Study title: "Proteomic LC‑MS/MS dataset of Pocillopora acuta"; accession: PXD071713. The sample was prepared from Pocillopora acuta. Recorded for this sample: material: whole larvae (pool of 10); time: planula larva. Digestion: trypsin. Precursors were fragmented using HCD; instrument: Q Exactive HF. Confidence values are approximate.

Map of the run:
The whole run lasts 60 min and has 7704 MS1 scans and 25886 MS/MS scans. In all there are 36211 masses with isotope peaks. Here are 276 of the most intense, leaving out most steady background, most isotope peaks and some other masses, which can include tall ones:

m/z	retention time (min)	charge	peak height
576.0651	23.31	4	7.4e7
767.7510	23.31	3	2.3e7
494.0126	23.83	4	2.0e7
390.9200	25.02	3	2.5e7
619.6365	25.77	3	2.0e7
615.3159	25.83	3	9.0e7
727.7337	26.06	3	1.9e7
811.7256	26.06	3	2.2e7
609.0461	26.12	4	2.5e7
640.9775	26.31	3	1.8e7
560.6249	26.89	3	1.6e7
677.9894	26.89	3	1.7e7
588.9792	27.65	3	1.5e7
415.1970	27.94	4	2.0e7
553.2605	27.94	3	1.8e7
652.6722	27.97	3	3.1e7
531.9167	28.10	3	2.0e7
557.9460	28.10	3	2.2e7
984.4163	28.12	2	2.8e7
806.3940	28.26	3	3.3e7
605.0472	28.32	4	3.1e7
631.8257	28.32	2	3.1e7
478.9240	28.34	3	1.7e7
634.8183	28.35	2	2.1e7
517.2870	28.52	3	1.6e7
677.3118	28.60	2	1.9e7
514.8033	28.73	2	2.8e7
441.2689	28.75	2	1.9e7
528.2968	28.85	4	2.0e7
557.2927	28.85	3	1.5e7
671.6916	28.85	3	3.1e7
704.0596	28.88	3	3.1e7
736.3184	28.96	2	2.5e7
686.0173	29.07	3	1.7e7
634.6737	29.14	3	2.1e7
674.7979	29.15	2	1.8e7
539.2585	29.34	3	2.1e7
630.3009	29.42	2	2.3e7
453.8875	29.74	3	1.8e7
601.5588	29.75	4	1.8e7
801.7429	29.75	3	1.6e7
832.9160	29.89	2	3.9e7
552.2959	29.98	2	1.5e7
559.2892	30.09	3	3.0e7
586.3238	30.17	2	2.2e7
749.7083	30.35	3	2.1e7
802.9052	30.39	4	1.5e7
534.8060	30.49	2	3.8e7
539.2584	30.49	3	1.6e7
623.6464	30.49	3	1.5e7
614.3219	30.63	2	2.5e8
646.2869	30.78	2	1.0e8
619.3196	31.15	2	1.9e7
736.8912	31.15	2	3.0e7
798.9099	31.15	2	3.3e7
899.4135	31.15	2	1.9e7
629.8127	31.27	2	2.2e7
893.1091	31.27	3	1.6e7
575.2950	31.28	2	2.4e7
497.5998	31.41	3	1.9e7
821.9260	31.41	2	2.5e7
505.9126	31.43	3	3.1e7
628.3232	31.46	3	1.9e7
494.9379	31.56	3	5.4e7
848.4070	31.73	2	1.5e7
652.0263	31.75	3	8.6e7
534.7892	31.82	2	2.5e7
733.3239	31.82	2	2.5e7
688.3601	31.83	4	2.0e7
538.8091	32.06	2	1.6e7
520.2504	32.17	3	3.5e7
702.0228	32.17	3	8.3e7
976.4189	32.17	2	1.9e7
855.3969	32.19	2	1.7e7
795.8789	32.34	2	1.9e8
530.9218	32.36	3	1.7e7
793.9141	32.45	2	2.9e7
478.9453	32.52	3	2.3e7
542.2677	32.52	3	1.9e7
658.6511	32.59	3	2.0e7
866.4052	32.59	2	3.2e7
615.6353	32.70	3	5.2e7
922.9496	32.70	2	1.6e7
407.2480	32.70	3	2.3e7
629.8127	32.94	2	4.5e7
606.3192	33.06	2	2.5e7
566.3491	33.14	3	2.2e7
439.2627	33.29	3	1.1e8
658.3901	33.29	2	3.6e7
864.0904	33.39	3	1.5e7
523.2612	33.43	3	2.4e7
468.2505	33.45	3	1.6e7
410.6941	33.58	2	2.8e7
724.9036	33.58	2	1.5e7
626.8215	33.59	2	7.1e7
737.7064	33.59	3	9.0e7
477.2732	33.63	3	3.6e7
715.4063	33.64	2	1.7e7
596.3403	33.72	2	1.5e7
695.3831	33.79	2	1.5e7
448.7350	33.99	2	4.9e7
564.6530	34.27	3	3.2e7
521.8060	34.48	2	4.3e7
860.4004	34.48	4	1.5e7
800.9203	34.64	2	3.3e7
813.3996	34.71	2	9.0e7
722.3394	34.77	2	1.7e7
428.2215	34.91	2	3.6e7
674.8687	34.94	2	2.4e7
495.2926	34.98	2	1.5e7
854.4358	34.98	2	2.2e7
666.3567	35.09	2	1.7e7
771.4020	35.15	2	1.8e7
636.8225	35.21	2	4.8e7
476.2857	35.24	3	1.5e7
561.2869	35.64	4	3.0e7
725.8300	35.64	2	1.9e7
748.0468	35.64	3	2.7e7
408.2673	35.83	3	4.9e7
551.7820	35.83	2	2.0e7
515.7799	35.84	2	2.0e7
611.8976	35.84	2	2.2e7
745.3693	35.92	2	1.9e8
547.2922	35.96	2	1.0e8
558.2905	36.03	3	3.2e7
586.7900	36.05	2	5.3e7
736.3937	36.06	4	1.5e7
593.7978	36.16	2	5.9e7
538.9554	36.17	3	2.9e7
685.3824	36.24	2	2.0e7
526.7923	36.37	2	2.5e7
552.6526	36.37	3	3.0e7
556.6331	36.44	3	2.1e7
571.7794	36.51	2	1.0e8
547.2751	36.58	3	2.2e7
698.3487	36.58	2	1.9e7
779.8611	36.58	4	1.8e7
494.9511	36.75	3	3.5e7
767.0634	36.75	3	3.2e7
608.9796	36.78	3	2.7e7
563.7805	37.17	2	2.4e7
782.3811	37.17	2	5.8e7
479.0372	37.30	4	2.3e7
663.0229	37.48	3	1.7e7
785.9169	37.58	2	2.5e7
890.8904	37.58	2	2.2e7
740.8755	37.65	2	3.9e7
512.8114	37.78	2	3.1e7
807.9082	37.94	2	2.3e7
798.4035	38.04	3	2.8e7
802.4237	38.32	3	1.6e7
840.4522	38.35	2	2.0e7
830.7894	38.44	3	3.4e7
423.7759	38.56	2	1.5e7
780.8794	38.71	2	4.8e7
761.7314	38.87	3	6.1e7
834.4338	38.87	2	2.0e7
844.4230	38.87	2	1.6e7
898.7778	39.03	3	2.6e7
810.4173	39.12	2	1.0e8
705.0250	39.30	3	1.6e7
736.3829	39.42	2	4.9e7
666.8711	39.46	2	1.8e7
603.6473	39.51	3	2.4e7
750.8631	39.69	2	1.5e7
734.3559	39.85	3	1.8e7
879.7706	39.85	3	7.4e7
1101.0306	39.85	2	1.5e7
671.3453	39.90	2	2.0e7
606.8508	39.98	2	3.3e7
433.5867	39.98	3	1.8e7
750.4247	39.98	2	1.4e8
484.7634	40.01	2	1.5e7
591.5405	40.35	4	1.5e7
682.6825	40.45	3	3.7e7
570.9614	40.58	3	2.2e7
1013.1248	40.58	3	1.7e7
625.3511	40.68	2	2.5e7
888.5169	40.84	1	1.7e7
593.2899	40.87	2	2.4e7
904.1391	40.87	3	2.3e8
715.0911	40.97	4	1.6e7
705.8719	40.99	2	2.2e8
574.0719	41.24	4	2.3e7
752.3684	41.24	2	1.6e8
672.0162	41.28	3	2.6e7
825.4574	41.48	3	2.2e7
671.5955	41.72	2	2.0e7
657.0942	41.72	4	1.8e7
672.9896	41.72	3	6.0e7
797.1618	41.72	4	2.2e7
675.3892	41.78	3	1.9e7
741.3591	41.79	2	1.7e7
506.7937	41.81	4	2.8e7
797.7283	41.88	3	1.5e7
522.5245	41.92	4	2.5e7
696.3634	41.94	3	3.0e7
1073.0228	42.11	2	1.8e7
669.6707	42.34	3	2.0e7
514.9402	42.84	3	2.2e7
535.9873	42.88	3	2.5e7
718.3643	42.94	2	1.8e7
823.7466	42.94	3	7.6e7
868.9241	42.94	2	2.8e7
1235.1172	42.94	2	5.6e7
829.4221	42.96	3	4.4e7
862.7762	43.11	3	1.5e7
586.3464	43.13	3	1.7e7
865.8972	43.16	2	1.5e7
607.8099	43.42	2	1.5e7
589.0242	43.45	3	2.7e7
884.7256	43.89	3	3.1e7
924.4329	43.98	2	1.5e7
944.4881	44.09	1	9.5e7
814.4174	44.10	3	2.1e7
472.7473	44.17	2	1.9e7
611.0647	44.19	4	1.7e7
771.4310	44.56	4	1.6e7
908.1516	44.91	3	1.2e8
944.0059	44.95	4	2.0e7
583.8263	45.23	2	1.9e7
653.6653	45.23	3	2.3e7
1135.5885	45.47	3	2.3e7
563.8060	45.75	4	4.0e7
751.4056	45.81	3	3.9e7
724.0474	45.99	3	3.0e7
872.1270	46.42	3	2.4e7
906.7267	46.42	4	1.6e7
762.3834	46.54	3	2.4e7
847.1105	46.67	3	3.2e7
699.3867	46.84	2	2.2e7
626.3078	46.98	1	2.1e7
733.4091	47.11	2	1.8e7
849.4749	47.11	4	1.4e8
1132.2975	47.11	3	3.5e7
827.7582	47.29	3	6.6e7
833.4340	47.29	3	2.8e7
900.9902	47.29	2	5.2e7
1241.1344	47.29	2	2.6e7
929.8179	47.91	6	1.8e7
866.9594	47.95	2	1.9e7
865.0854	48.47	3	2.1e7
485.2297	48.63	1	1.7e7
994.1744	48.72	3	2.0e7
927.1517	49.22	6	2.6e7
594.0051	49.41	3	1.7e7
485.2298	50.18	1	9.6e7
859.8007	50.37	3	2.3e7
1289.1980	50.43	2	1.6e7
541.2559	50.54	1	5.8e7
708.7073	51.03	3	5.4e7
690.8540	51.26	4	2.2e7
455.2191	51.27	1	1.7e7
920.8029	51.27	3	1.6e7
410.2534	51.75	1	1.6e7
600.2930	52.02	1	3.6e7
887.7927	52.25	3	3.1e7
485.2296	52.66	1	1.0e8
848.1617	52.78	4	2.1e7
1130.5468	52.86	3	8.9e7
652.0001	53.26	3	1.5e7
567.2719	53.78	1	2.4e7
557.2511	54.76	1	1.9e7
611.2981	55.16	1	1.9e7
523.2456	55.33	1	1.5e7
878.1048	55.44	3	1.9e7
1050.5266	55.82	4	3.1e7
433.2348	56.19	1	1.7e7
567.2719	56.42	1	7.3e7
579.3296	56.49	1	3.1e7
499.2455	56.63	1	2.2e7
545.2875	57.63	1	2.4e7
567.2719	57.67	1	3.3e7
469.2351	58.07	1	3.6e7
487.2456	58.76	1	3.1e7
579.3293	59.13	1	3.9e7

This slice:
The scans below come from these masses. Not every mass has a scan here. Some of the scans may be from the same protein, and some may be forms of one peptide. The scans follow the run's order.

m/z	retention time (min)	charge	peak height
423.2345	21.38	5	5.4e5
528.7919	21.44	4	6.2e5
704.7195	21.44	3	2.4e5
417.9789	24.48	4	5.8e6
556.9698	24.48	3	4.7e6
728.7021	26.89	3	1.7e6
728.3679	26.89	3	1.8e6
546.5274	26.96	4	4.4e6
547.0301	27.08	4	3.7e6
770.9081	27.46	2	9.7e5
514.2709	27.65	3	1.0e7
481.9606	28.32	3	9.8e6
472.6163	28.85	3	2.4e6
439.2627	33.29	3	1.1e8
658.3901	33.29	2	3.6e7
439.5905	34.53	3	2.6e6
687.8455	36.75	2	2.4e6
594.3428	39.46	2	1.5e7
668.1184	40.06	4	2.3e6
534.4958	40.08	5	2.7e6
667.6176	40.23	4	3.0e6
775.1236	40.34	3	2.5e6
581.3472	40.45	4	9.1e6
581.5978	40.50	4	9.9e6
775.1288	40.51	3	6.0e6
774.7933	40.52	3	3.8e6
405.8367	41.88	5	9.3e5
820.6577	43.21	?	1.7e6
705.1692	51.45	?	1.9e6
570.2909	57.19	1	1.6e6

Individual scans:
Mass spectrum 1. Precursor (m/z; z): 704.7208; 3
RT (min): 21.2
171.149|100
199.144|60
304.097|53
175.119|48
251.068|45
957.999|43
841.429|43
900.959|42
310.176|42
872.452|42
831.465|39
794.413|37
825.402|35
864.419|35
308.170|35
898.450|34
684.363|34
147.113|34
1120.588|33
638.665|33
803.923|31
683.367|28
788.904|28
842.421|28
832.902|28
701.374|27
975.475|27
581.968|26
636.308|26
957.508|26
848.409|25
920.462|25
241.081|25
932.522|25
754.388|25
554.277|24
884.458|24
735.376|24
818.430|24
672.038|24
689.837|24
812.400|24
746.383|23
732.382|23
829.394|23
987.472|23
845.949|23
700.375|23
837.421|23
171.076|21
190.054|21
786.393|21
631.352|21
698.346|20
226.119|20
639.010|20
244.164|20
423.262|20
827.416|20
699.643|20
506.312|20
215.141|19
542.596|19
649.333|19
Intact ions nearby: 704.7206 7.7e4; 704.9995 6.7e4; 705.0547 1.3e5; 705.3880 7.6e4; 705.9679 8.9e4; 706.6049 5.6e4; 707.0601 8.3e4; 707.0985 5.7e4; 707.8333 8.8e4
Candidates:
1. VVIGHVDSGKSTTTGHLIYK - firm
Labelled peaks:
- 147.11: y1
- 310.18: y2
- 423.26: y3
- 831.47: y7
- 932.52: y8
- 1120.59: y10
- 754.39: y14++
- 803.92: y15++
- 872.45: y16++
- 900.96: y17++
- 957.51: y18++
- 199.14: b2
- 506.31: b5
- 788.90: b16++
- 683.37: b14-NH3++
- 171.15: a2
- 308.17: int IGH

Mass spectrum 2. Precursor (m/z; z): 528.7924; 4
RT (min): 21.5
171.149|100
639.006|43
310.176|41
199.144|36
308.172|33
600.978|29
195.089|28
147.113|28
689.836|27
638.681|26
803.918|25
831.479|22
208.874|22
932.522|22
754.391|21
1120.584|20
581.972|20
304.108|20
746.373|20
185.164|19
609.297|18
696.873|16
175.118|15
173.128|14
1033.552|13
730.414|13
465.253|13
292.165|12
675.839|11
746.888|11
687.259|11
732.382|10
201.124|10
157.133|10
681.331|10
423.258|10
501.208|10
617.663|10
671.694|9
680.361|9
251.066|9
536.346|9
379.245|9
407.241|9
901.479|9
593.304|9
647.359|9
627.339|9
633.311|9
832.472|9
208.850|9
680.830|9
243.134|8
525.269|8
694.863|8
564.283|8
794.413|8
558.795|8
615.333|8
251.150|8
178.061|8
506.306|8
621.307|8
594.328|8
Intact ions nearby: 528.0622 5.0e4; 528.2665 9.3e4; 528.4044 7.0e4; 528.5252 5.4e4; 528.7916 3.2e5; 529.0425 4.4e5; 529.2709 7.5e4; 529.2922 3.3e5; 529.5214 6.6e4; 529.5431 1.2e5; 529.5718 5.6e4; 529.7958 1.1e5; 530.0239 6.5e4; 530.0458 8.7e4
The same neutral mass as scan 1, in a different charge state and at about the same time. Recurring here: that scan's y1, y2, y3, y7, y8, y10, y14++ and y15++.
Candidates:
1. VVIGHVDSGKSTTTGHLIYK - firm
Labelled peaks:
- 147.11: y1
- 310.18: y2
- 423.26: y3
- 536.35: y4
- 730.41: y6
- 831.48: y7
- 932.52: y8
- 1033.55: y9
- 1120.58: y10
- 696.87: y13++
- 754.39: y14++
- 803.92: y15++
- 581.97: y16+++
- 600.98: y17+++
- 638.68: y18+++
- 671.69: y19+++
- 199.14: b2
- 506.31: b5
- 292.17: y2-H2O
- 407.24: y7-H2O++
- 171.15: a2
- 195.09: int GH
- 251.15: int HL
- 308.17: int IGH

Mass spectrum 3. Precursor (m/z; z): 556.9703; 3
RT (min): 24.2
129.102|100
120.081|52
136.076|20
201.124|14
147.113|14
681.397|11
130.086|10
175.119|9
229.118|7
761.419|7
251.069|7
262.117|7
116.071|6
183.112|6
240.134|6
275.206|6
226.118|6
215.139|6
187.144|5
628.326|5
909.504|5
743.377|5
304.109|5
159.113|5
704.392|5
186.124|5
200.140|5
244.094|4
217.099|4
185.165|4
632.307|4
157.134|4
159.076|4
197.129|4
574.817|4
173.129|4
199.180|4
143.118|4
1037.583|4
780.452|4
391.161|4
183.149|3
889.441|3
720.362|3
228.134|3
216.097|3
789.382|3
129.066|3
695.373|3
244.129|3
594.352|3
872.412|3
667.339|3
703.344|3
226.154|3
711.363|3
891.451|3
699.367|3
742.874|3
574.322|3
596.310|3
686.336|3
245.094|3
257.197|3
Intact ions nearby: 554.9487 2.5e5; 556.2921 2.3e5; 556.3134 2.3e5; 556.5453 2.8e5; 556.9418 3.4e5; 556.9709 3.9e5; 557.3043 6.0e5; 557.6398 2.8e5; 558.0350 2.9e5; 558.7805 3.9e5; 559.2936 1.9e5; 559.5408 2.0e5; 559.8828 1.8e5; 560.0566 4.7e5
Candidates:
1. FNEIQKEVSGYVKK - firm
Labelled peaks:
- 147.11: y1
- 275.21: y2
- 594.35: y5
- 681.40: y6
- 780.45: y7
- 909.50: y8
- 1037.58: y9
- 704.39: y12++
- 761.42: y13++
- 262.12: b2
- 391.16: b3
- 632.31: b5
- 889.44: b7
- 129.10: y1-H2O
- 130.09: y1-NH3
- 257.20: y2-H2O
- 574.32: y10-H2O++
- 574.82: y10-NH3++
- 245.09: b2-NH3
- 743.38: b6-NH3
- 872.41: b7-NH3
- 226.12: int VSG-H2O
- 244.13: int VSG
- 120.08: imm(F)
- 136.08: imm(Y)

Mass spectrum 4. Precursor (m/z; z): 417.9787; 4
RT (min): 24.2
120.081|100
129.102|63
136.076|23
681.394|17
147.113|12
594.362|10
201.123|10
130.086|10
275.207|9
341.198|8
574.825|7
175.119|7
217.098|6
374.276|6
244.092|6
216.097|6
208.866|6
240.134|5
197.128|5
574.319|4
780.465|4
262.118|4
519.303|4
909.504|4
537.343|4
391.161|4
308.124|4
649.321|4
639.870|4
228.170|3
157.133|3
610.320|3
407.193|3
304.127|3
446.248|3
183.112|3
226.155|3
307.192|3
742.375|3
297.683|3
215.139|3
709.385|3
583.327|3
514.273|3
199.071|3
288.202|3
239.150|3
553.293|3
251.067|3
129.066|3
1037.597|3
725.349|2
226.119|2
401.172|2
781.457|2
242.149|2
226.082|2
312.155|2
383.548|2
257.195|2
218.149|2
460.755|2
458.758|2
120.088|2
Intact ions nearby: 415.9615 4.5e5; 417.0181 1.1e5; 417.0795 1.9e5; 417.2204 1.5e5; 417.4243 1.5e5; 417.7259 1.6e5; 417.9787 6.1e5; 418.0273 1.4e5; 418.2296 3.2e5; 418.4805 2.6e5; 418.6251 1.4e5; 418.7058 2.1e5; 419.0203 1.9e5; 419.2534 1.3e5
Same neutral mass as scan 3, at another charge and at about the same time. The peaks in common include scan 3's b3, y1, y2, y5, y6, y7, y8 and y9.
Candidates:
1. FNEIQKEVSGYVKK - firm
Labelled peaks:
- 147.11: y1
- 275.21: y2
- 374.28: y3
- 537.34: y4
- 594.36: y5
- 297.68: y5++
- 681.39: y6
- 341.20: y6++
- 780.47: y7
- 909.50: y8
- 1037.60: y9
- 519.30: y9++
- 583.33: y10++
- 639.87: y11++
- 262.12: b2
- 391.16: b3
- 129.10: y1-H2O
- 130.09: y1-NH3
- 257.20: y2-H2O
- 446.25: y8-H2O++
- 574.32: y10-H2O++
- 574.83: y10-NH3++
- 216.10: int NE-CO
- 226.08: int NE-H2O
- 228.17: int VK
- 242.15: int IQ
- 244.09: int NE
- 308.12: int SGY
- 407.19: int VSGY
- 120.08: imm(F)
- 136.08: imm(Y)

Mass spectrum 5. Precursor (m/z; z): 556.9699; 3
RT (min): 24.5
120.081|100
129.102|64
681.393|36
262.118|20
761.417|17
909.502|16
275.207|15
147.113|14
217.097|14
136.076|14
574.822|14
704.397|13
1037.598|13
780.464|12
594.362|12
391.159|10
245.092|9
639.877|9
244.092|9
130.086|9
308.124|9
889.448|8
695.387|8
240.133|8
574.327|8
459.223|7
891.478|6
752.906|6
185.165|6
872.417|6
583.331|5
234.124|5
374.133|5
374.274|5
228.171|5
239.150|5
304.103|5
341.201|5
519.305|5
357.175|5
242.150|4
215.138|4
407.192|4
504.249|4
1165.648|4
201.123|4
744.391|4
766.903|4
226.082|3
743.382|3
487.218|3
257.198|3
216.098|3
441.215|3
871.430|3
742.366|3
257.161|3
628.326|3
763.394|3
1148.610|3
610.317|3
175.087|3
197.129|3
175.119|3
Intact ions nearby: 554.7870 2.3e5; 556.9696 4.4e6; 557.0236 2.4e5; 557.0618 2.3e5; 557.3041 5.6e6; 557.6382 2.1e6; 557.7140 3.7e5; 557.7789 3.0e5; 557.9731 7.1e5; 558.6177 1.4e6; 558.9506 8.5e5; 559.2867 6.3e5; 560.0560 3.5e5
Same precursor as scan 3 and at about the same time. The peaks in common include that scan's y2, y5, y6, y7, y8, y9, y12++ and y13++.
Candidates:
1. FNEIQKEVSGYVKK - firm
Labelled peaks:
- 147.11: y1
- 275.21: y2
- 374.27: y3
- 594.36: y5
- 681.39: y6
- 341.20: y6++
- 780.46: y7
- 909.50: y8
- 1037.60: y9
- 519.31: y9++
- 1165.65: y10
- 583.33: y10++
- 639.88: y11++
- 704.40: y12++
- 761.42: y13++
- 262.12: b2
- 391.16: b3
- 504.25: b4
- 889.45: b7
- 129.10: y1-H2O
- 130.09: y1-NH3
- 257.20: y2-H2O
- 891.48: y8-H2O
- 1148.61: y10-NH3
- 574.33: y10-H2O++
- 574.82: y10-NH3++
- 695.39: y12-H2O++
- 245.09: b2-NH3
- 374.13: b3-NH3
- 487.22: b4-NH3
- 743.38: b6-NH3
- 871.43: b7-H2O
- 872.42: b7-NH3
- 752.91: b13-H2O++
- 234.12: a2
- 216.10: int NE-CO
- 226.08: int NE-H2O
- 228.17: int VK
- 242.15: int IQ
- 244.09: int NE
- 257.16: int QK
- 308.12: int SGY
- 357.18: int NEI
- 407.19: int VSGY
- 120.08: imm(F)
- 136.08: imm(Y)

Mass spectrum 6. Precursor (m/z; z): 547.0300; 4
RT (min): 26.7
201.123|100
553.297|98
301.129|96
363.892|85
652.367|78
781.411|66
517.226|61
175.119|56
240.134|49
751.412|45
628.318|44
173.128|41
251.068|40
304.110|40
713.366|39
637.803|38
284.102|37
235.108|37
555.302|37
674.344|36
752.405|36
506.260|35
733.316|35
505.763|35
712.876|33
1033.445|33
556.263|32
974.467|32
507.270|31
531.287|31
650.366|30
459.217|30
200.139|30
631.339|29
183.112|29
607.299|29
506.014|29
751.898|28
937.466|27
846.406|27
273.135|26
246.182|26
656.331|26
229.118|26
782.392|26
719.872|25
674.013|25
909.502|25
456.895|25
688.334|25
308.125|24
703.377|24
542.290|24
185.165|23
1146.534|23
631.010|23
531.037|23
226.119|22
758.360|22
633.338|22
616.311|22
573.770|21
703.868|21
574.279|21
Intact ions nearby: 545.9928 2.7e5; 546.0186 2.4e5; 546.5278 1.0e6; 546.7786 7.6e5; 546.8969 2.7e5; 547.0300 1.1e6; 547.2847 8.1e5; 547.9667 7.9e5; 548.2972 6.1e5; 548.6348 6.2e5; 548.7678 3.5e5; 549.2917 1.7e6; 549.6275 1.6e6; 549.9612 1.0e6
Candidates:
1. YHEGRFNEIQKEVSGYVK via the M+2 peak - firm
Labelled peaks:
- 246.18: y2
- 553.30: y5
- 652.37: y6
- 781.41: y7
- 909.50: y8
- 628.32: y16+++
- 674.01: y17+++
- 505.76: y17++++
- 301.13: b2
- 1033.45: b8
- 517.23: b8++
- 1146.53: b9
- 573.77: b9++
- 637.80: b10++
- 631.34: y11-H2O++
- 273.14: a2
- 308.13: int SGY
- 506.01: y17++++ isotope
- 506.26: y17++++ 2nd isotope
- 674.34: y17+++ isotope

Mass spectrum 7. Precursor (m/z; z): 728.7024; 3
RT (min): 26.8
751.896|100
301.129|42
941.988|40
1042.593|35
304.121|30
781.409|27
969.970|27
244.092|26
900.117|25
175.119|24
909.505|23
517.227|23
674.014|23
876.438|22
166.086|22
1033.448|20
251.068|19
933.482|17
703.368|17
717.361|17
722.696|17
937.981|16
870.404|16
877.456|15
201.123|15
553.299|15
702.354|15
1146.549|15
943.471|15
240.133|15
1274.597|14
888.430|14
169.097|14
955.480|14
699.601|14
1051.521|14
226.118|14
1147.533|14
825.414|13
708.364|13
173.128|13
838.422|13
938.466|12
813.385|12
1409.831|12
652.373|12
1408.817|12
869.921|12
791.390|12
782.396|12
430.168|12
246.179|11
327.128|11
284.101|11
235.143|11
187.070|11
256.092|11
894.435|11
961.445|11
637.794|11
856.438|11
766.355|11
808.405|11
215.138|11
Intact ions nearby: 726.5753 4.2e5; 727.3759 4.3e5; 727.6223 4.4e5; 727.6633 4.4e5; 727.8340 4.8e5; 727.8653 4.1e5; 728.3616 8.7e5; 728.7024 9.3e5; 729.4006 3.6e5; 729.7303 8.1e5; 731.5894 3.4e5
Candidates:
1. YHEGRFNEIQKEVSGYVK via the M+1 peak - firm
Labelled peaks:
- 246.18: y2
- 553.30: y5
- 652.37: y6
- 781.41: y7
- 909.51: y8
- 877.46: y15++
- 941.99: y16++
- 674.01: y17+++
- 301.13: b2
- 430.17: b3
- 1033.45: b8
- 517.23: b8++
- 1146.55: b9
- 1274.60: b10
- 637.79: b10++
- 766.36: b12++
- 933.48: y16-NH3++
- 722.70: prec-NH3+++

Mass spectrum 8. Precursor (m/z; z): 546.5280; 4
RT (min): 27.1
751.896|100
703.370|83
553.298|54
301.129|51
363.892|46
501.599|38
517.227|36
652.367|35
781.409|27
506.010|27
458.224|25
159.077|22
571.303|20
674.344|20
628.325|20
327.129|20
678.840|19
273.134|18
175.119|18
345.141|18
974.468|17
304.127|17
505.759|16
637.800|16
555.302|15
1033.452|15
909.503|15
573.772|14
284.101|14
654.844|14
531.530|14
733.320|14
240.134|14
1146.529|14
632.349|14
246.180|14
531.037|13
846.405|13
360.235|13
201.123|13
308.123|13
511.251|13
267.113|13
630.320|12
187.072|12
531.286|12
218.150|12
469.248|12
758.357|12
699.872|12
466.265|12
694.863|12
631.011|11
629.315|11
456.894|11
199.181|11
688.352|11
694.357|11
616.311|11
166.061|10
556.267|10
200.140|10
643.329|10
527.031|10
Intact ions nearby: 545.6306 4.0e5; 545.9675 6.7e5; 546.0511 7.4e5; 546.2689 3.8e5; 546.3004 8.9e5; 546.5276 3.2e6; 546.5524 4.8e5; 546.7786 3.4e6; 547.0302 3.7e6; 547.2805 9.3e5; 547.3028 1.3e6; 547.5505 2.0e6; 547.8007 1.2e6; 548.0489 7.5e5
Candidates:
1. YHEGRFNEIQKEVSGYVK - firm
Labelled peaks:
- 246.18: y2
- 466.27: y4
- 553.30: y5
- 652.37: y6
- 781.41: y7
- 909.50: y8
- 628.33: y16+++
- 505.76: y17++++
- 301.13: b2
- 1033.45: b8
- 517.23: b8++
- 1146.53: b9
- 573.77: b9++
- 637.80: b10++
- 511.25: b12+++
- 273.13: a2
- 308.12: int SGY
- 506.01: y17++++ isotope

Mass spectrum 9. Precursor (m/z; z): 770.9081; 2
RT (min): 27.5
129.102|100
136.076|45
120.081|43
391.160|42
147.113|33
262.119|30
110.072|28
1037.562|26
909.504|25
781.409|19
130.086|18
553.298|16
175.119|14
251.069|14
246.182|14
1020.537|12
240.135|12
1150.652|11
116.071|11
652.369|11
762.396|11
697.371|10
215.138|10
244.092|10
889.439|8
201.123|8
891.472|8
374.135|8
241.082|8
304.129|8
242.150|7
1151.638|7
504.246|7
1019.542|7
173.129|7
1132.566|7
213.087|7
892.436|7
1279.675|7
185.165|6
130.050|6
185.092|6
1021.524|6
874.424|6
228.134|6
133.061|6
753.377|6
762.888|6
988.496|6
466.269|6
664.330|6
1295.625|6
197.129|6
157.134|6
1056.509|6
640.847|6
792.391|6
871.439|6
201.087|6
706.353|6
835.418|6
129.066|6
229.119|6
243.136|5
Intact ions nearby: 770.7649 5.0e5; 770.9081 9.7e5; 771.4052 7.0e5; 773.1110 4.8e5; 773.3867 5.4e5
Relative to scan 4, the neutral mass is about 128.08 Da lighter. The peaks in common include that scan's b2, b3 and y1. Shifted by that mass: that scan's y5 to 466.27 (y4 here), y6 to 553.30 (y5 here), y7 to 652.37 (y6 here), y8 to 781.41 (y7 here), y9 to 909.50 (y8 here).
Candidates:
1. FNEIQKEVSGYVK - good
Labelled peaks:
- 147.11: y1
- 246.18: y2
- 466.27: y4
- 553.30: y5
- 652.37: y6
- 781.41: y7
- 909.50: y8
- 1037.56: y9
- 1150.65: y10
- 1279.68: y11
- 697.37: y12++
- 262.12: b2
- 391.16: b3
- 504.25: b4
- 889.44: b7
- 1132.57: b10
- 1295.63: b11
- 129.10: y1-H2O
- 130.09: y1-NH3
- 1019.54: y9-H2O
- 1020.54: y9-NH3
- 374.14: b3-NH3
- 871.44: b7-H2O
- 762.40: prec-NH3++
- 201.12: int EV-CO
- 215.14: int EI-CO
- 229.12: int EV
- 242.15: int IQ
- 243.14: int EI
- 244.09: int NE
- 120.08: imm(F)
- 136.08: imm(Y)

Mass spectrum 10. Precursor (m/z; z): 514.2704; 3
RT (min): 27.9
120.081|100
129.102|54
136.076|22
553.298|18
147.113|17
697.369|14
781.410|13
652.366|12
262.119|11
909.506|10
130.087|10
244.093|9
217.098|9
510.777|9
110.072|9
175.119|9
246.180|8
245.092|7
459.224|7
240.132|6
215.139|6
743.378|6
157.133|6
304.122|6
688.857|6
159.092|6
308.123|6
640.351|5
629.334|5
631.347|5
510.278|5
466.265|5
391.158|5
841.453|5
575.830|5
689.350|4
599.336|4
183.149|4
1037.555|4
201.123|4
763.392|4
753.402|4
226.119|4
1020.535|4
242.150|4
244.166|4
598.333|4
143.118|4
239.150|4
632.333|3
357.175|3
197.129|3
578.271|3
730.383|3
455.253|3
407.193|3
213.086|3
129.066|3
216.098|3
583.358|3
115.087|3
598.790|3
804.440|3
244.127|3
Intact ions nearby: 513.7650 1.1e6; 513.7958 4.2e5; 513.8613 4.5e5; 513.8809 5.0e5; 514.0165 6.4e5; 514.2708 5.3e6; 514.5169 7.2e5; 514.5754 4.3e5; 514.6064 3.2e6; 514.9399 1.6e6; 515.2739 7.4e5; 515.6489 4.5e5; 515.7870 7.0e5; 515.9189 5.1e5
The same neutral mass as scan 9, at another charge and at about the same time. The peaks in common include that scan's y2, y4, y5, y6, y7, y8, y9 and y12++.
Candidates:
1. FNEIQKEVSGYVK - firm
Labelled peaks:
- 147.11: y1
- 246.18: y2
- 466.27: y4
- 553.30: y5
- 652.37: y6
- 781.41: y7
- 909.51: y8
- 455.25: y8++
- 1037.56: y9
- 575.83: y10++
- 640.35: y11++
- 697.37: y12++
- 262.12: b2
- 391.16: b3
- 129.10: y1-H2O
- 130.09: y1-NH3
- 763.39: y7-H2O
- 1020.54: y9-NH3
- 510.28: y9-H2O++
- 510.78: y9-NH3++
- 631.35: y11-H2O++
- 245.09: b2-NH3
- 743.38: b6-NH3
- 216.10: int NE-CO
- 226.12: int VSG-H2O
- 242.15: int IQ
- 244.09: int NE
- 244.13: int VSG
- 308.12: int SGY
- 357.18: int NEI
- 407.19: int VSGY
- 120.08: imm(F)
- 136.08: imm(Y)

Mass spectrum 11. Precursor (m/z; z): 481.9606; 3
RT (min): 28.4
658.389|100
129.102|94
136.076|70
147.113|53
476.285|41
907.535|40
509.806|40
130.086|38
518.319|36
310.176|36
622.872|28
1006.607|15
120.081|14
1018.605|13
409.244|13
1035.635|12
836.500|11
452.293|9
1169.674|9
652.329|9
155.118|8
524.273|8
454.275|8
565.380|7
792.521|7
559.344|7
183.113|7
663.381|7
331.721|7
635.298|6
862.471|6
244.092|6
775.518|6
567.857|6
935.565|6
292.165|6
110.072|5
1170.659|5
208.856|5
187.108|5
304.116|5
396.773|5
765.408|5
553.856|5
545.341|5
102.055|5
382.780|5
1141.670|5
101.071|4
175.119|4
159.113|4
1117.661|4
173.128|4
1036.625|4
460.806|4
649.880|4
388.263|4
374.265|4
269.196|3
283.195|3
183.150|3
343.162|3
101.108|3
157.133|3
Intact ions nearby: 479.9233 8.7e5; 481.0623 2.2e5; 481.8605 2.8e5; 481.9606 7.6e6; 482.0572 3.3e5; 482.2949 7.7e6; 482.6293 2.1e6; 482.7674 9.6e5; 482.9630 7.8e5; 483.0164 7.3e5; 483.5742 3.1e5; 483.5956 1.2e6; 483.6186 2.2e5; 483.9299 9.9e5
Candidates:
1. KALRLPLQDVYK - firm
Labelled peaks:
- 147.11: y1
- 310.18: y2
- 409.24: y3
- 524.27: y4
- 652.33: y5
- 765.41: y6
- 862.47: y7
- 622.87: y10++
- 658.39: y11++
- 396.77: b7++
- 460.81: b8++
- 1035.64: b9
- 518.32: b9++
- 567.86: b10++
- 129.10: y1-H2O
- 130.09: y1-NH3
- 292.17: y2-H2O
- 635.30: y5-NH3
- 649.88: y11-NH3++
- 183.11: b2-NH3
- 452.29: b4-NH3
- 565.38: b5-NH3
- 283.20: b5-NH3++
- 331.72: b6-NH3++
- 775.52: b7-NH3
- 388.26: b7-NH3++
- 1018.61: b9-NH3
- 509.81: b9-NH3++
- 1117.66: b10-NH3
- 559.34: b10-NH3++
- 101.11: a1
- 476.29: prec-NH3+++
- 244.09: int QD
- 343.16: int QDV
- 101.07: imm(Q)
- 136.08: imm(Y)

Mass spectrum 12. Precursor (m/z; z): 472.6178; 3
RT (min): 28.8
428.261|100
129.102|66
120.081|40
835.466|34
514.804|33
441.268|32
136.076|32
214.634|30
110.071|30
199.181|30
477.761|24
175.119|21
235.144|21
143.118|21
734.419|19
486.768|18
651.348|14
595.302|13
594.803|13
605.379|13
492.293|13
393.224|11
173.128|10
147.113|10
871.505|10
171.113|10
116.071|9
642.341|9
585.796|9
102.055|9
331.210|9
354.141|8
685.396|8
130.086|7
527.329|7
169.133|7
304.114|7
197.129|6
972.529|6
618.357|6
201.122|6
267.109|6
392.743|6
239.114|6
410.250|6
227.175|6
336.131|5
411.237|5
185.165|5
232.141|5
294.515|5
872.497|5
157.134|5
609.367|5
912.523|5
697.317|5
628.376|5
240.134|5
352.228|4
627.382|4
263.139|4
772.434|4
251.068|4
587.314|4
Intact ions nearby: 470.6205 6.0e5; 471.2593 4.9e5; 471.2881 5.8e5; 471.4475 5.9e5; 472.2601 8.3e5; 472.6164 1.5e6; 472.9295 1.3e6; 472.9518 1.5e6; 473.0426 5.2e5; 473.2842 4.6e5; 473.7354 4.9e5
Candidates:
1. VYKIGGIGTVPVGR - firm
Labelled peaks:
- 175.12: y1
- 232.14: y2
- 331.21: y3
- 428.26: y4
- 214.63: y4++
- 527.33: y5
- 628.38: y6
- 685.40: y7
- 912.52: y10
- 263.14: b2
- 618.36: b6
- 410.25: y4-H2O
- 411.24: y4-NH3
- 871.51: b9-H2O
- 235.14: a2
- 136.08: imm(Y)

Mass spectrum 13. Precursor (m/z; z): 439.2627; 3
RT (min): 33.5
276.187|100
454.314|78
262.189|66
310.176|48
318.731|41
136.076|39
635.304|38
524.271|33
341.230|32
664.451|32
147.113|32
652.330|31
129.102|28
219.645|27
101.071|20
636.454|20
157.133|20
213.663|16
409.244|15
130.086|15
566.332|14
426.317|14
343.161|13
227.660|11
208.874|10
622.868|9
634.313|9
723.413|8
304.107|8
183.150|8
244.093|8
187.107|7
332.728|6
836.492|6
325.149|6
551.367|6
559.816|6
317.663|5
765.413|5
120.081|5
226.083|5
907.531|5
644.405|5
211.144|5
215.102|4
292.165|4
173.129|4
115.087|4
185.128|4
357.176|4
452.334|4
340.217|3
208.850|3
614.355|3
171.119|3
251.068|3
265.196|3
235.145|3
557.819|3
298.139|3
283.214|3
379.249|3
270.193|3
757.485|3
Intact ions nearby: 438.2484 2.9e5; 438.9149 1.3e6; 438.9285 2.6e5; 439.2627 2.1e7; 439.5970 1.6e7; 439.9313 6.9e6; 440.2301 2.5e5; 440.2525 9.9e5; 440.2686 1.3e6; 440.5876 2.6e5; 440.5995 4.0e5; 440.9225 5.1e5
Compared with scan 11, the neutral mass is about 128.09 Da lighter. The peaks in common include scan 11's y1, y2, y3, y4, y5, y6 and y10++. Shifted by that mass, divided by the ion's charge: scan 11's b7++ to 332.73 (b6++ here), b9 to 907.53 (b8 here).
Candidates:
1. ALRLPLQDVYK - firm
Labelled peaks:
- 147.11: y1
- 310.18: y2
- 409.24: y3
- 524.27: y4
- 652.33: y5
- 765.41: y6
- 566.33: y9++
- 622.87: y10++
- 185.13: b2
- 341.23: b3
- 171.12: b3++
- 454.31: b4
- 227.66: b4++
- 551.37: b5
- 276.19: b5++
- 664.45: b6
- 332.73: b6++
- 907.53: b8
- 129.10: y1-H2O
- 130.09: y1-NH3
- 292.17: y2-H2O
- 634.31: y5-H2O
- 635.30: y5-NH3
- 317.66: y5-H2O++
- 557.82: y9-NH3++
- 614.36: y10-NH3++
- 157.13: a2
- 426.32: a4
- 636.45: a6
- 183.15: int LP-CO
- 187.11: int DV-CO
- 211.14: int LP
- 215.10: int DV
- 244.09: int QD
- 270.19: int LR
- 343.16: int QDV
- 357.18: int LQD
- 101.07: imm(Q)
- 136.08: imm(Y)

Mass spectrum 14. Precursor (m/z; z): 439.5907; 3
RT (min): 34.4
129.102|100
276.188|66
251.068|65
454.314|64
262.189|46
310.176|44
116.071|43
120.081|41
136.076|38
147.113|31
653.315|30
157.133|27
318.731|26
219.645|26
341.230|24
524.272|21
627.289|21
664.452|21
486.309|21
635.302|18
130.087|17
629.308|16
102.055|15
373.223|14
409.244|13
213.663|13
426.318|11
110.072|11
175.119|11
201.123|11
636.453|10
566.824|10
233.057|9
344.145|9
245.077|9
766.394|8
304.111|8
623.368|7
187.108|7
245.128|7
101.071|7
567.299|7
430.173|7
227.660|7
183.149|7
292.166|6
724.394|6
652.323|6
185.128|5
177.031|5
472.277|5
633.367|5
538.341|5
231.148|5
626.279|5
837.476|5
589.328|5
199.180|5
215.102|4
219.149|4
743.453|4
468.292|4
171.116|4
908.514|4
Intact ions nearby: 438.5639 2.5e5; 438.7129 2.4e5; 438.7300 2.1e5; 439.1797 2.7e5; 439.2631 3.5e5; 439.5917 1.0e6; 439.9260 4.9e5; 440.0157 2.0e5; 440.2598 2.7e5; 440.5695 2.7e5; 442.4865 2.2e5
Against scan 13, the neutral mass is about 0.98 Da heavier. Shared peaks include scan 13's b4, b4++, b5++, b6, y1, y2, y3 and y4. Moved by the same mass, divided by the ion's charge: that scan's b8 to 908.51, y5 to 653.32, y6 to 766.39, y9++ to 566.82, y10++ to 623.37.
Candidates:
1. ALRLPLQ[+0.9840]DVYK - firm
Labelled peaks:
- 147.11: y1
- 310.18: y2
- 409.24: y3
- 524.27: y4
- 653.32: y5
- 766.39: y6
- 566.82: y9++
- 623.37: y10++
- 185.13: b2
- 341.23: b3
- 171.12: b3++
- 454.31: b4
- 227.66: b4++
- 276.19: b5++
- 664.45: b6
- 908.51: b8
- 129.10: y1-H2O
- 130.09: y1-NH3
- 292.17: y2-H2O
- 635.30: y5-H2O
- 219.15: b4-NH3++
- 157.13: a2
- 426.32: a4
- 636.45: a6
- 187.11: int DV-CO
- 215.10: int DV
- 245.08: int Q[+0.9840]D
- 344.15: int Q[+0.9840]DV
- 136.08: imm(Y)

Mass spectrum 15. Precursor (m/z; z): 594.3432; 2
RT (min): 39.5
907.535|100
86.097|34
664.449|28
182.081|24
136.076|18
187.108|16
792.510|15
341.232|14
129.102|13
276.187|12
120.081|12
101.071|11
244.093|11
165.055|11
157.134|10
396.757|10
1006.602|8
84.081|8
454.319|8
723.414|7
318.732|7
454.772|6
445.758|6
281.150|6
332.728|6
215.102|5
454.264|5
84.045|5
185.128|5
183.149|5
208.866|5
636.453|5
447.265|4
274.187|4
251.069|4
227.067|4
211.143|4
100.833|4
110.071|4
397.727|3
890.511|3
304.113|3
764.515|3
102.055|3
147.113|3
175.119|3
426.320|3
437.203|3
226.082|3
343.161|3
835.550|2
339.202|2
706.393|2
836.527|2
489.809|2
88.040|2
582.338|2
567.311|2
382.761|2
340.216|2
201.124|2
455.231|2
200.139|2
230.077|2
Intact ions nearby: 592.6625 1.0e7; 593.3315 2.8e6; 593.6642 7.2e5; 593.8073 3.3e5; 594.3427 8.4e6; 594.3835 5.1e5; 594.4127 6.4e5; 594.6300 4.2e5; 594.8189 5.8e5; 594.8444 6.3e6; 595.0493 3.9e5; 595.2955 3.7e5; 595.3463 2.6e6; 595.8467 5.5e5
Against scan 13, this peptide measures about 128.09 Da lighter. Recurring here: that scan's b2, b3, b4, b5++, b6, b6++ and b8. Shifted by that mass: scan 13's y2 to 182.08 (y1 here), y3 to 281.15 (y2 here).
Candidates:
1. ALRLPLQDVY - firm
Labelled peaks:
- 182.08: y1
- 281.15: y2
- 185.13: b2
- 341.23: b3
- 454.32: b4
- 276.19: b5++
- 664.45: b6
- 332.73: b6++
- 792.51: b7
- 396.76: b7++
- 907.54: b8
- 1006.60: b9
- 890.51: b8-NH3
- 445.76: b8-NH3++
- 157.13: a2
- 426.32: a4
- 636.45: a6
- 764.52: a7
- 183.15: int LP-CO
- 187.11: int DV-CO
- 211.14: int LP
- 215.10: int DV
- 244.09: int QD
- 339.20: int PLQ
- 343.16: int QDV
- 84.05: imm(Q-NH3)
- 86.10: imm(L/I)
- 88.04: imm(D)
- 101.07: imm(Q)
- 136.08: imm(Y)

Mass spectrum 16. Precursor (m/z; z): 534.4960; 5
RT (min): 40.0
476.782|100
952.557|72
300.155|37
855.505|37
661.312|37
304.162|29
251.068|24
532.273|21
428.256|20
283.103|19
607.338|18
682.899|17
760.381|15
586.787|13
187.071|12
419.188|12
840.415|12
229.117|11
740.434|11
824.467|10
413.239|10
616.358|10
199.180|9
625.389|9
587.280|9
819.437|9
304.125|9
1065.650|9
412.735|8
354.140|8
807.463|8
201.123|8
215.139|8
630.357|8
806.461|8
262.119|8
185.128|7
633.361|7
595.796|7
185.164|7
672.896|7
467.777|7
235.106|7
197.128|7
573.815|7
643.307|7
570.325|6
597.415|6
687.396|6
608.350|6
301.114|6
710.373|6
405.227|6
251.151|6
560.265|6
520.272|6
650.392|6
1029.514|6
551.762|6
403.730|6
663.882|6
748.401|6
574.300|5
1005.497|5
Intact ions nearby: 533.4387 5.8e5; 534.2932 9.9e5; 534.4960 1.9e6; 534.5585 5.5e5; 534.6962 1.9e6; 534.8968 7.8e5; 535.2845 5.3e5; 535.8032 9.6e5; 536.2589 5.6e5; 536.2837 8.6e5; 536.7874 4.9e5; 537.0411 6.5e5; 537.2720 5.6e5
Candidates:
1. EGNASGKTLFNALDAILPPERPTKK via the M+1 peak - good
Labelled peaks:
- 855.51: y7
- 428.26: y7++
- 952.56: y8
- 476.78: y8++
- 1065.65: y9
- 625.39: y11++
- 682.90: y12++
- 187.07: b2
- 301.11: b3
- 1005.50: b10
- 595.80: b12++
- 467.78: y8-H2O++
- 283.10: b3-H2O
- 354.14: b4-H2O
- 840.42: b9-H2O
- 551.76: b11-NH3++
- 586.79: b12-H2O++
- 587.28: b12-NH3++
- 185.13: int AL
- 197.13: int TL-H2O
- 201.12: int LD-CO
- 215.14: int TL
- 229.12: int LD
- 262.12: int FN
- 300.16: int ALD
- 413.24: int LDAI

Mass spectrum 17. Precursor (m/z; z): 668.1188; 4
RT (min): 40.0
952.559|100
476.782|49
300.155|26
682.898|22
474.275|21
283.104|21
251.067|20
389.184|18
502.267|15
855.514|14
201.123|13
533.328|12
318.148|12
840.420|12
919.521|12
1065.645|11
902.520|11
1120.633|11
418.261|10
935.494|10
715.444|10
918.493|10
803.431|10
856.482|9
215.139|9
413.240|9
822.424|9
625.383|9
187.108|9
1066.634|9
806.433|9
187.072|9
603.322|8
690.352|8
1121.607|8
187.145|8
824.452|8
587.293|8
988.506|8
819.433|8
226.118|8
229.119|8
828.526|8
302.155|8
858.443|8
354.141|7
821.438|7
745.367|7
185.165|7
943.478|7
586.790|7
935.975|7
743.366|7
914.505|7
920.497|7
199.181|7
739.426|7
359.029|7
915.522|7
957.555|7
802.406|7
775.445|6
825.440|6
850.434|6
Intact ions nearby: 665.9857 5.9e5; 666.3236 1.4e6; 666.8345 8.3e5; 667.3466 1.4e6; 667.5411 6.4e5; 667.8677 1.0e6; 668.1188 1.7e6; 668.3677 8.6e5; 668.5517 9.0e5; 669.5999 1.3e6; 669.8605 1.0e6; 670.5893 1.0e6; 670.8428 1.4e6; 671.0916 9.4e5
Candidates:
1. EGNASGKTLFNALDAILPPERPTKK via the M+2 peak - good
Labelled peaks:
- 855.51: y7
- 952.56: y8
- 476.78: y8++
- 1065.65: y9
- 533.33: y9++
- 625.38: y11++
- 682.90: y12++
- 187.07: b2
- 858.44: b9
- 745.37: b15++
- 283.10: b3-H2O
- 354.14: b4-H2O
- 840.42: b9-H2O
- 586.79: b12-H2O++
- 300.16: int ALD
- 413.24: int LDAI
- 587.29: b12-H2O++ isotope

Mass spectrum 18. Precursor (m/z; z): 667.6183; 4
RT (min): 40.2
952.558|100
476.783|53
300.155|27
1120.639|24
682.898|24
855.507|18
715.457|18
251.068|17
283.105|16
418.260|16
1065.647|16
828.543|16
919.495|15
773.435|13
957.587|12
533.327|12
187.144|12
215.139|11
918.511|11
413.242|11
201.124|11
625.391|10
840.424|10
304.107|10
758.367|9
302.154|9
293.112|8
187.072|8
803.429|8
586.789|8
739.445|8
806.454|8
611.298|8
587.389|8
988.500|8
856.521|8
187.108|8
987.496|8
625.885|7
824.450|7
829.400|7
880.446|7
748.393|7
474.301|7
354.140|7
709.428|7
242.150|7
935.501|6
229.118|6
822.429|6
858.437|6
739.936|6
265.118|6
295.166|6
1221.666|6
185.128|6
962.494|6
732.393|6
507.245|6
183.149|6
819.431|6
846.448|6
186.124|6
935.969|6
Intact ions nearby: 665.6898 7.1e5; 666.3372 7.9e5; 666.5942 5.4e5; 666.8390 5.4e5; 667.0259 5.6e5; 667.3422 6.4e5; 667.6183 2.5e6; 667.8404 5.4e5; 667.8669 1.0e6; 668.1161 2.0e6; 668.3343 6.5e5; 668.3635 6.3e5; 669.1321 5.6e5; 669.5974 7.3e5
Candidates:
1. EGNASGKTLFNALDAILPPERPTKK - good
Labelled peaks:
- 855.51: y7
- 952.56: y8
- 476.78: y8++
- 1065.65: y9
- 533.33: y9++
- 625.39: y11++
- 682.90: y12++
- 739.45: y13++
- 187.07: b2
- 858.44: b9
- 732.39: b21+++
- 283.11: b3-H2O
- 354.14: b4-H2O
- 840.42: b9-H2O
- 987.50: b10-H2O
- 586.79: b12-H2O++
- 185.13: int AL
- 186.12: int GK
- 187.14: int TL-CO
- 201.12: int LD-CO
- 215.14: int TL
- 229.12: int LD
- 300.16: int ALD
- 413.24: int LDAI
- 988.50: b10-H2O isotope

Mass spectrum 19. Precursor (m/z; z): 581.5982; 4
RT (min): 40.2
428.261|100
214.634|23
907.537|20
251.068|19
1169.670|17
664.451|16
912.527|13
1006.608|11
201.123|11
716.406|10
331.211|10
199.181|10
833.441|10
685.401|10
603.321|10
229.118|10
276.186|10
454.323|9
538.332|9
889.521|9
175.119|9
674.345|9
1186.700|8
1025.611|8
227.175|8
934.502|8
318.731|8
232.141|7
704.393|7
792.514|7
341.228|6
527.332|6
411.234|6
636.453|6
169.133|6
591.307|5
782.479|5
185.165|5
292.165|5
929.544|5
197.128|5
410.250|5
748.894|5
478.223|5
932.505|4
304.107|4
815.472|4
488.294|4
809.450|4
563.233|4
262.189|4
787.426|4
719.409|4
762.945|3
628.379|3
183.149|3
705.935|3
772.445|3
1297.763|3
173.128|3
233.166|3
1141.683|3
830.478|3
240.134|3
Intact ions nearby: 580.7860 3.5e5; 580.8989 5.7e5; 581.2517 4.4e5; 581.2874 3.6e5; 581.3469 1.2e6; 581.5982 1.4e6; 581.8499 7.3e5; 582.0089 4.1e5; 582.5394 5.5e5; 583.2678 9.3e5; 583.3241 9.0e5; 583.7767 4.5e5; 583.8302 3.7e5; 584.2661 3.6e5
Candidates:
1. ALRLPLQDVYKIGGIGTVPVGR via the M+1 peak - firm
Labelled peaks:
- 175.12: y1
- 232.14: y2
- 331.21: y3
- 428.26: y4
- 214.63: y4++
- 527.33: y5
- 628.38: y6
- 685.40: y7
- 912.53: y10
- 1025.61: y11
- 341.23: b3
- 276.19: b5++
- 664.45: b6
- 792.51: b7
- 907.54: b8
- 1006.61: b9
- 1169.67: b10
- 1297.76: b11
- 705.94: b12++
- 762.95: b14++
- 410.25: y4-H2O
- 411.23: y4-NH3
- 889.52: b8-H2O
- 636.45: a6
- 169.13: int VP-CO
- 173.13: int TV-CO
- 197.13: int VP
- 201.12: int TV
- 292.17: int YK

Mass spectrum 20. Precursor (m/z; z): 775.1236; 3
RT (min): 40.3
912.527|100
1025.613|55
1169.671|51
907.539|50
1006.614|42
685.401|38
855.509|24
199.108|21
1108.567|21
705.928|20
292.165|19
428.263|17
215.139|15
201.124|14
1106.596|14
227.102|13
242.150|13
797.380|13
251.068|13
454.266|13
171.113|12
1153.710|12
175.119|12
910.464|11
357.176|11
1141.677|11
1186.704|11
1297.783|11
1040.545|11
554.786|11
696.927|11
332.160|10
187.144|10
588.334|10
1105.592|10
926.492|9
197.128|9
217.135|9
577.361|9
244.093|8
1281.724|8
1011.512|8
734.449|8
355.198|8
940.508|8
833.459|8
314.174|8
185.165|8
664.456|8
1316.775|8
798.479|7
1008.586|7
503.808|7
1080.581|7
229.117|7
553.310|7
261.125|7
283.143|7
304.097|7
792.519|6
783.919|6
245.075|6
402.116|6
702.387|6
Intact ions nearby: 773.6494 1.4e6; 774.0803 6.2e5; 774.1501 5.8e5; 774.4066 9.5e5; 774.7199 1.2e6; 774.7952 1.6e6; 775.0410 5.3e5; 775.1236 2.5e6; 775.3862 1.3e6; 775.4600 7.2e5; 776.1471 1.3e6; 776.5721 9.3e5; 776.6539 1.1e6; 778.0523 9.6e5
Candidates:
1. ALRLPLQDVYKIGGIGTVPVGR via the M+1 peak - firm
Labelled peaks:
- 175.12: y1
- 428.26: y4
- 685.40: y7
- 798.48: y8
- 855.51: y9
- 912.53: y10
- 1025.61: y11
- 1153.71: y12
- 577.36: y12++
- 1316.78: y13
- 664.46: b6
- 792.52: b7
- 907.54: b8
- 454.27: b8++
- 1006.61: b9
- 503.81: b9++
- 1169.67: b10
- 1297.78: b11
- 705.93: b12++
- 734.45: b13++
- 1008.59: y11-NH3
- 696.93: b12-H2O++
- 1141.68: a10
- 171.11: int IG
- 197.13: int VP
- 201.12: int TV
- 242.15: int LQ
- 244.09: int QD
- 292.17: int YK
- 355.20: int GTVP
- 357.18: int LQD

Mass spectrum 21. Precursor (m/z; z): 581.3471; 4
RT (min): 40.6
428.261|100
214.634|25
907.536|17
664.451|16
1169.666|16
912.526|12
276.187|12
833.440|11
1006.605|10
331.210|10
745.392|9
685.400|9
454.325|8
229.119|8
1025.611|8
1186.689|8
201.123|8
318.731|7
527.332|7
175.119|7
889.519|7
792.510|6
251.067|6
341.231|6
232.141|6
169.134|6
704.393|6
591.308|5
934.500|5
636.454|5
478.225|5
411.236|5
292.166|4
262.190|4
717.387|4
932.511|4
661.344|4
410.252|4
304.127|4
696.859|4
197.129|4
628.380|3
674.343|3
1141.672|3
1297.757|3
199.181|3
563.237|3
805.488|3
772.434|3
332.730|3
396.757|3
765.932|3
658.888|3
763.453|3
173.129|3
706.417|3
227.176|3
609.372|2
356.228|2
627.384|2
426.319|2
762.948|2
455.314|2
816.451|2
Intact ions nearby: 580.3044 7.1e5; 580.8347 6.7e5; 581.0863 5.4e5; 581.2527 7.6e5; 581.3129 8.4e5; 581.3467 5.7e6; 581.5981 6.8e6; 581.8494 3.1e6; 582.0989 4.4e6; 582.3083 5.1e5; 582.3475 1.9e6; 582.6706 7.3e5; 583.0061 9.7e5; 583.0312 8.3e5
Against scan 12, the neutral mass is about 906.53 Da heavier. Shared peaks include scan 12's y2, y3, y4, y4++, y5, y6, y7 and y10. Shifted by that mass: that scan's b2 to 1169.67 (b10 here).
Candidates:
1. ALRLPLQDVYKIGGIGTVPVGR - firm
Labelled peaks:
- 175.12: y1
- 232.14: y2
- 331.21: y3
- 428.26: y4
- 214.63: y4++
- 527.33: y5
- 628.38: y6
- 685.40: y7
- 912.53: y10
- 1025.61: y11
- 658.89: y13++
- 765.93: y15++
- 341.23: b3
- 276.19: b5++
- 664.45: b6
- 332.73: b6++
- 792.51: b7
- 396.76: b7++
- 907.54: b8
- 1006.61: b9
- 1169.67: b10
- 1297.76: b11
- 762.95: b14++
- 410.25: y4-H2O
- 411.24: y4-NH3
- 889.52: b8-H2O
- 636.45: a6
- 1141.67: a10
- 169.13: int VP-CO
- 173.13: int TV-CO
- 197.13: int VP
- 201.12: int TV
- 292.17: int YK
- 356.23: int KIGG
- 763.45: b14++ isotope

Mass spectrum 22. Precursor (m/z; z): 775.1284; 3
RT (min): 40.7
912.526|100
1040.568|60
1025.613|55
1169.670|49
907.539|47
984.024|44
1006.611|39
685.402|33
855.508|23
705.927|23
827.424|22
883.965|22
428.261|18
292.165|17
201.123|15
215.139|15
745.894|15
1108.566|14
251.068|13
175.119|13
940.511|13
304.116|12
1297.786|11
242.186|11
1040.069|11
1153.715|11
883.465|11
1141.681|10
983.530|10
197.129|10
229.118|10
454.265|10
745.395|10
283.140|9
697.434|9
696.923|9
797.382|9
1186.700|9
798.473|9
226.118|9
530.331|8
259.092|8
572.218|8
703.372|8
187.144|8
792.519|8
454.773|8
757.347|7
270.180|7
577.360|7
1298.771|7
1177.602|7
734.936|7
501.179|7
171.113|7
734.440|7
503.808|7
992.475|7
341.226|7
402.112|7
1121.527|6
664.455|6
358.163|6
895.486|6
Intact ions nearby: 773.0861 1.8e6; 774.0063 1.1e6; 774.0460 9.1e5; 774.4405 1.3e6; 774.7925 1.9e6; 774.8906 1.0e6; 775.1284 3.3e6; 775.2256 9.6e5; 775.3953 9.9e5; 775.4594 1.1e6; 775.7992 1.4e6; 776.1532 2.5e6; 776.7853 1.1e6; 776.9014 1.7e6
Candidates:
1. ALRLPLQDVYKIGGIGTVPVGR via the M+1 peak - firm
Labelled peaks:
- 175.12: y1
- 428.26: y4
- 685.40: y7
- 798.47: y8
- 855.51: y9
- 912.53: y10
- 1025.61: y11
- 1153.72: y12
- 577.36: y12++
- 341.23: b3
- 664.46: b6
- 792.52: b7
- 907.54: b8
- 454.27: b8++
- 1006.61: b9
- 503.81: b9++
- 1169.67: b10
- 1297.79: b11
- 705.93: b12++
- 734.44: b13++
- 895.49: y10-NH3
- 1298.77: y13-H2O
- 696.92: b12-H2O++
- 1141.68: a10
- 171.11: int IG
- 197.13: int VP
- 201.12: int TV
- 242.19: int KI
- 292.17: int YK
- 734.94: b13++ isotope

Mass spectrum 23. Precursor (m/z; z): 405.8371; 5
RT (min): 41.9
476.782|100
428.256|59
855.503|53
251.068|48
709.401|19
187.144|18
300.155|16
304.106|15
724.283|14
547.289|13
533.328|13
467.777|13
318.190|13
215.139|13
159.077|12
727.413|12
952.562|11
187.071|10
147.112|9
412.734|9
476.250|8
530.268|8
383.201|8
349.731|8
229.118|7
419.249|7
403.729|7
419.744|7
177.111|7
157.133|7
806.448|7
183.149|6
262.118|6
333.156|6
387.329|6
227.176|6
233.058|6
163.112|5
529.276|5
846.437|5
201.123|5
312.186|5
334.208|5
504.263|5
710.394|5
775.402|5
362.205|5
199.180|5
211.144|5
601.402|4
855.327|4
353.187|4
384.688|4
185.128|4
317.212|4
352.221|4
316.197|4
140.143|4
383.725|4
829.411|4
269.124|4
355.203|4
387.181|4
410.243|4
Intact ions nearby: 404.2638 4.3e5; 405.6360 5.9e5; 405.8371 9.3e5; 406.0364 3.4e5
Candidates:
1. TLFNALDAILPPERPTKK via the M+1 peak - firm
Labelled peaks:
- 147.11: y1
- 855.50: y7
- 428.26: y7++
- 952.56: y8
- 476.78: y8++
- 318.19: y8+++
- 533.33: y9++
- 215.14: b2
- 362.21: b3
- 476.25: b4
- 547.29: b5
- 775.40: b7
- 846.44: b8
- 419.25: y7-H2O++
- 419.74: y7-NH3++
- 467.78: y8-H2O++
- 529.28: b5-H2O
- 829.41: b8-NH3
- 187.14: a2
- 334.21: a3
- 157.13: int AL-CO
- 159.08: int DA-CO
- 183.15: int LP-CO
- 185.13: int AL
- 187.07: int DA
- 199.18: int IL-CO
- 201.12: int LD-CO
- 211.14: int LP
- 227.18: int IL
- 229.12: int LD
- 262.12: int FN
- 300.16: int ALD
- 333.16: int FNA
- 383.20: int PER
- 709.40: int PERPTK

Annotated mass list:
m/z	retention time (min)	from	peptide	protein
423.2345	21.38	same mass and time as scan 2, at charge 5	VVIGHVDSGKSTTTGHLIYK	EF1-alpha
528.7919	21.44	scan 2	VVIGHVDSGKSTTTGHLIYK	EF1-alpha
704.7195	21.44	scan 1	VVIGHVDSGKSTTTGHLIYK	EF1-alpha
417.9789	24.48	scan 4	FNEIQKEVSGYVKK	EF1-alpha
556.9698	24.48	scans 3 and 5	FNEIQKEVSGYVKK	EF1-alpha
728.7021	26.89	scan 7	YHEGRFNEIQKEVSGYVK via the M+1 peak	EF1-alpha
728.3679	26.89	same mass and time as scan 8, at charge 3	YHEGRFNEIQKEVSGYVK	EF1-alpha
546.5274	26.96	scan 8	YHEGRFNEIQKEVSGYVK	EF1-alpha
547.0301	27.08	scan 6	YHEGRFNEIQKEVSGYVK via the M+2 peak	EF1-alpha
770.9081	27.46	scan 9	FNEIQKEVSGYVK	EF1-alpha
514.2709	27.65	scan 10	FNEIQKEVSGYVK	EF1-alpha
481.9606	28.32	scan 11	KALRLPLQDVYK	EF1-alpha
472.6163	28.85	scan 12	VYKIGGIGTVPVGR	EF1-alpha
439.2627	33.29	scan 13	ALRLPLQDVYK	EF1-alpha
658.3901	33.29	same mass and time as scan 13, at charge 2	ALRLPLQDVYK	EF1-alpha
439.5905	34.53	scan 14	ALRLPLQ[+0.9840]DVYK	EF1-alpha
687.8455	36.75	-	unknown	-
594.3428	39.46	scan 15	ALRLPLQDVY	EF1-alpha
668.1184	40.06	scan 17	EGNASGKTLFNALDAILPPERPTKK via the M+2 peak	EF1-alpha
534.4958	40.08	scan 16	EGNASGKTLFNALDAILPPERPTKK via the M+1 peak	EF1-alpha
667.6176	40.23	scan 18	EGNASGKTLFNALDAILPPERPTKK	EF1-alpha
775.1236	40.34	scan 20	ALRLPLQDVYKIGGIGTVPVGR via the M+1 peak	EF1-alpha
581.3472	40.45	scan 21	ALRLPLQDVYKIGGIGTVPVGR	EF1-alpha
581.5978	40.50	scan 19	ALRLPLQDVYKIGGIGTVPVGR via the M+1 peak	EF1-alpha
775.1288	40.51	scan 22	ALRLPLQDVYKIGGIGTVPVGR via the M+1 peak	EF1-alpha
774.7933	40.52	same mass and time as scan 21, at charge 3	ALRLPLQDVYKIGGIGTVPVGR	EF1-alpha
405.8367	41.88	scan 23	TLFNALDAILPPERPTKK via the M+1 peak	EF1-alpha
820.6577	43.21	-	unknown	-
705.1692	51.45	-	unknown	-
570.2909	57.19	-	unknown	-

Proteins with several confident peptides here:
- Scans 1, 2, 3, 4, 5, 6, 7, 8, 9, 10, 11, 12, 13, 14, 15, 16, 17, 18, 19, 20, 21, 22 and 23: 11 peptides of Elongation factor 1-alpha (EF1-alpha, Q2V085, Pocillopora damicornis). These scans cover residues 11-30, 162-180 and 220-266 of its 462 residues.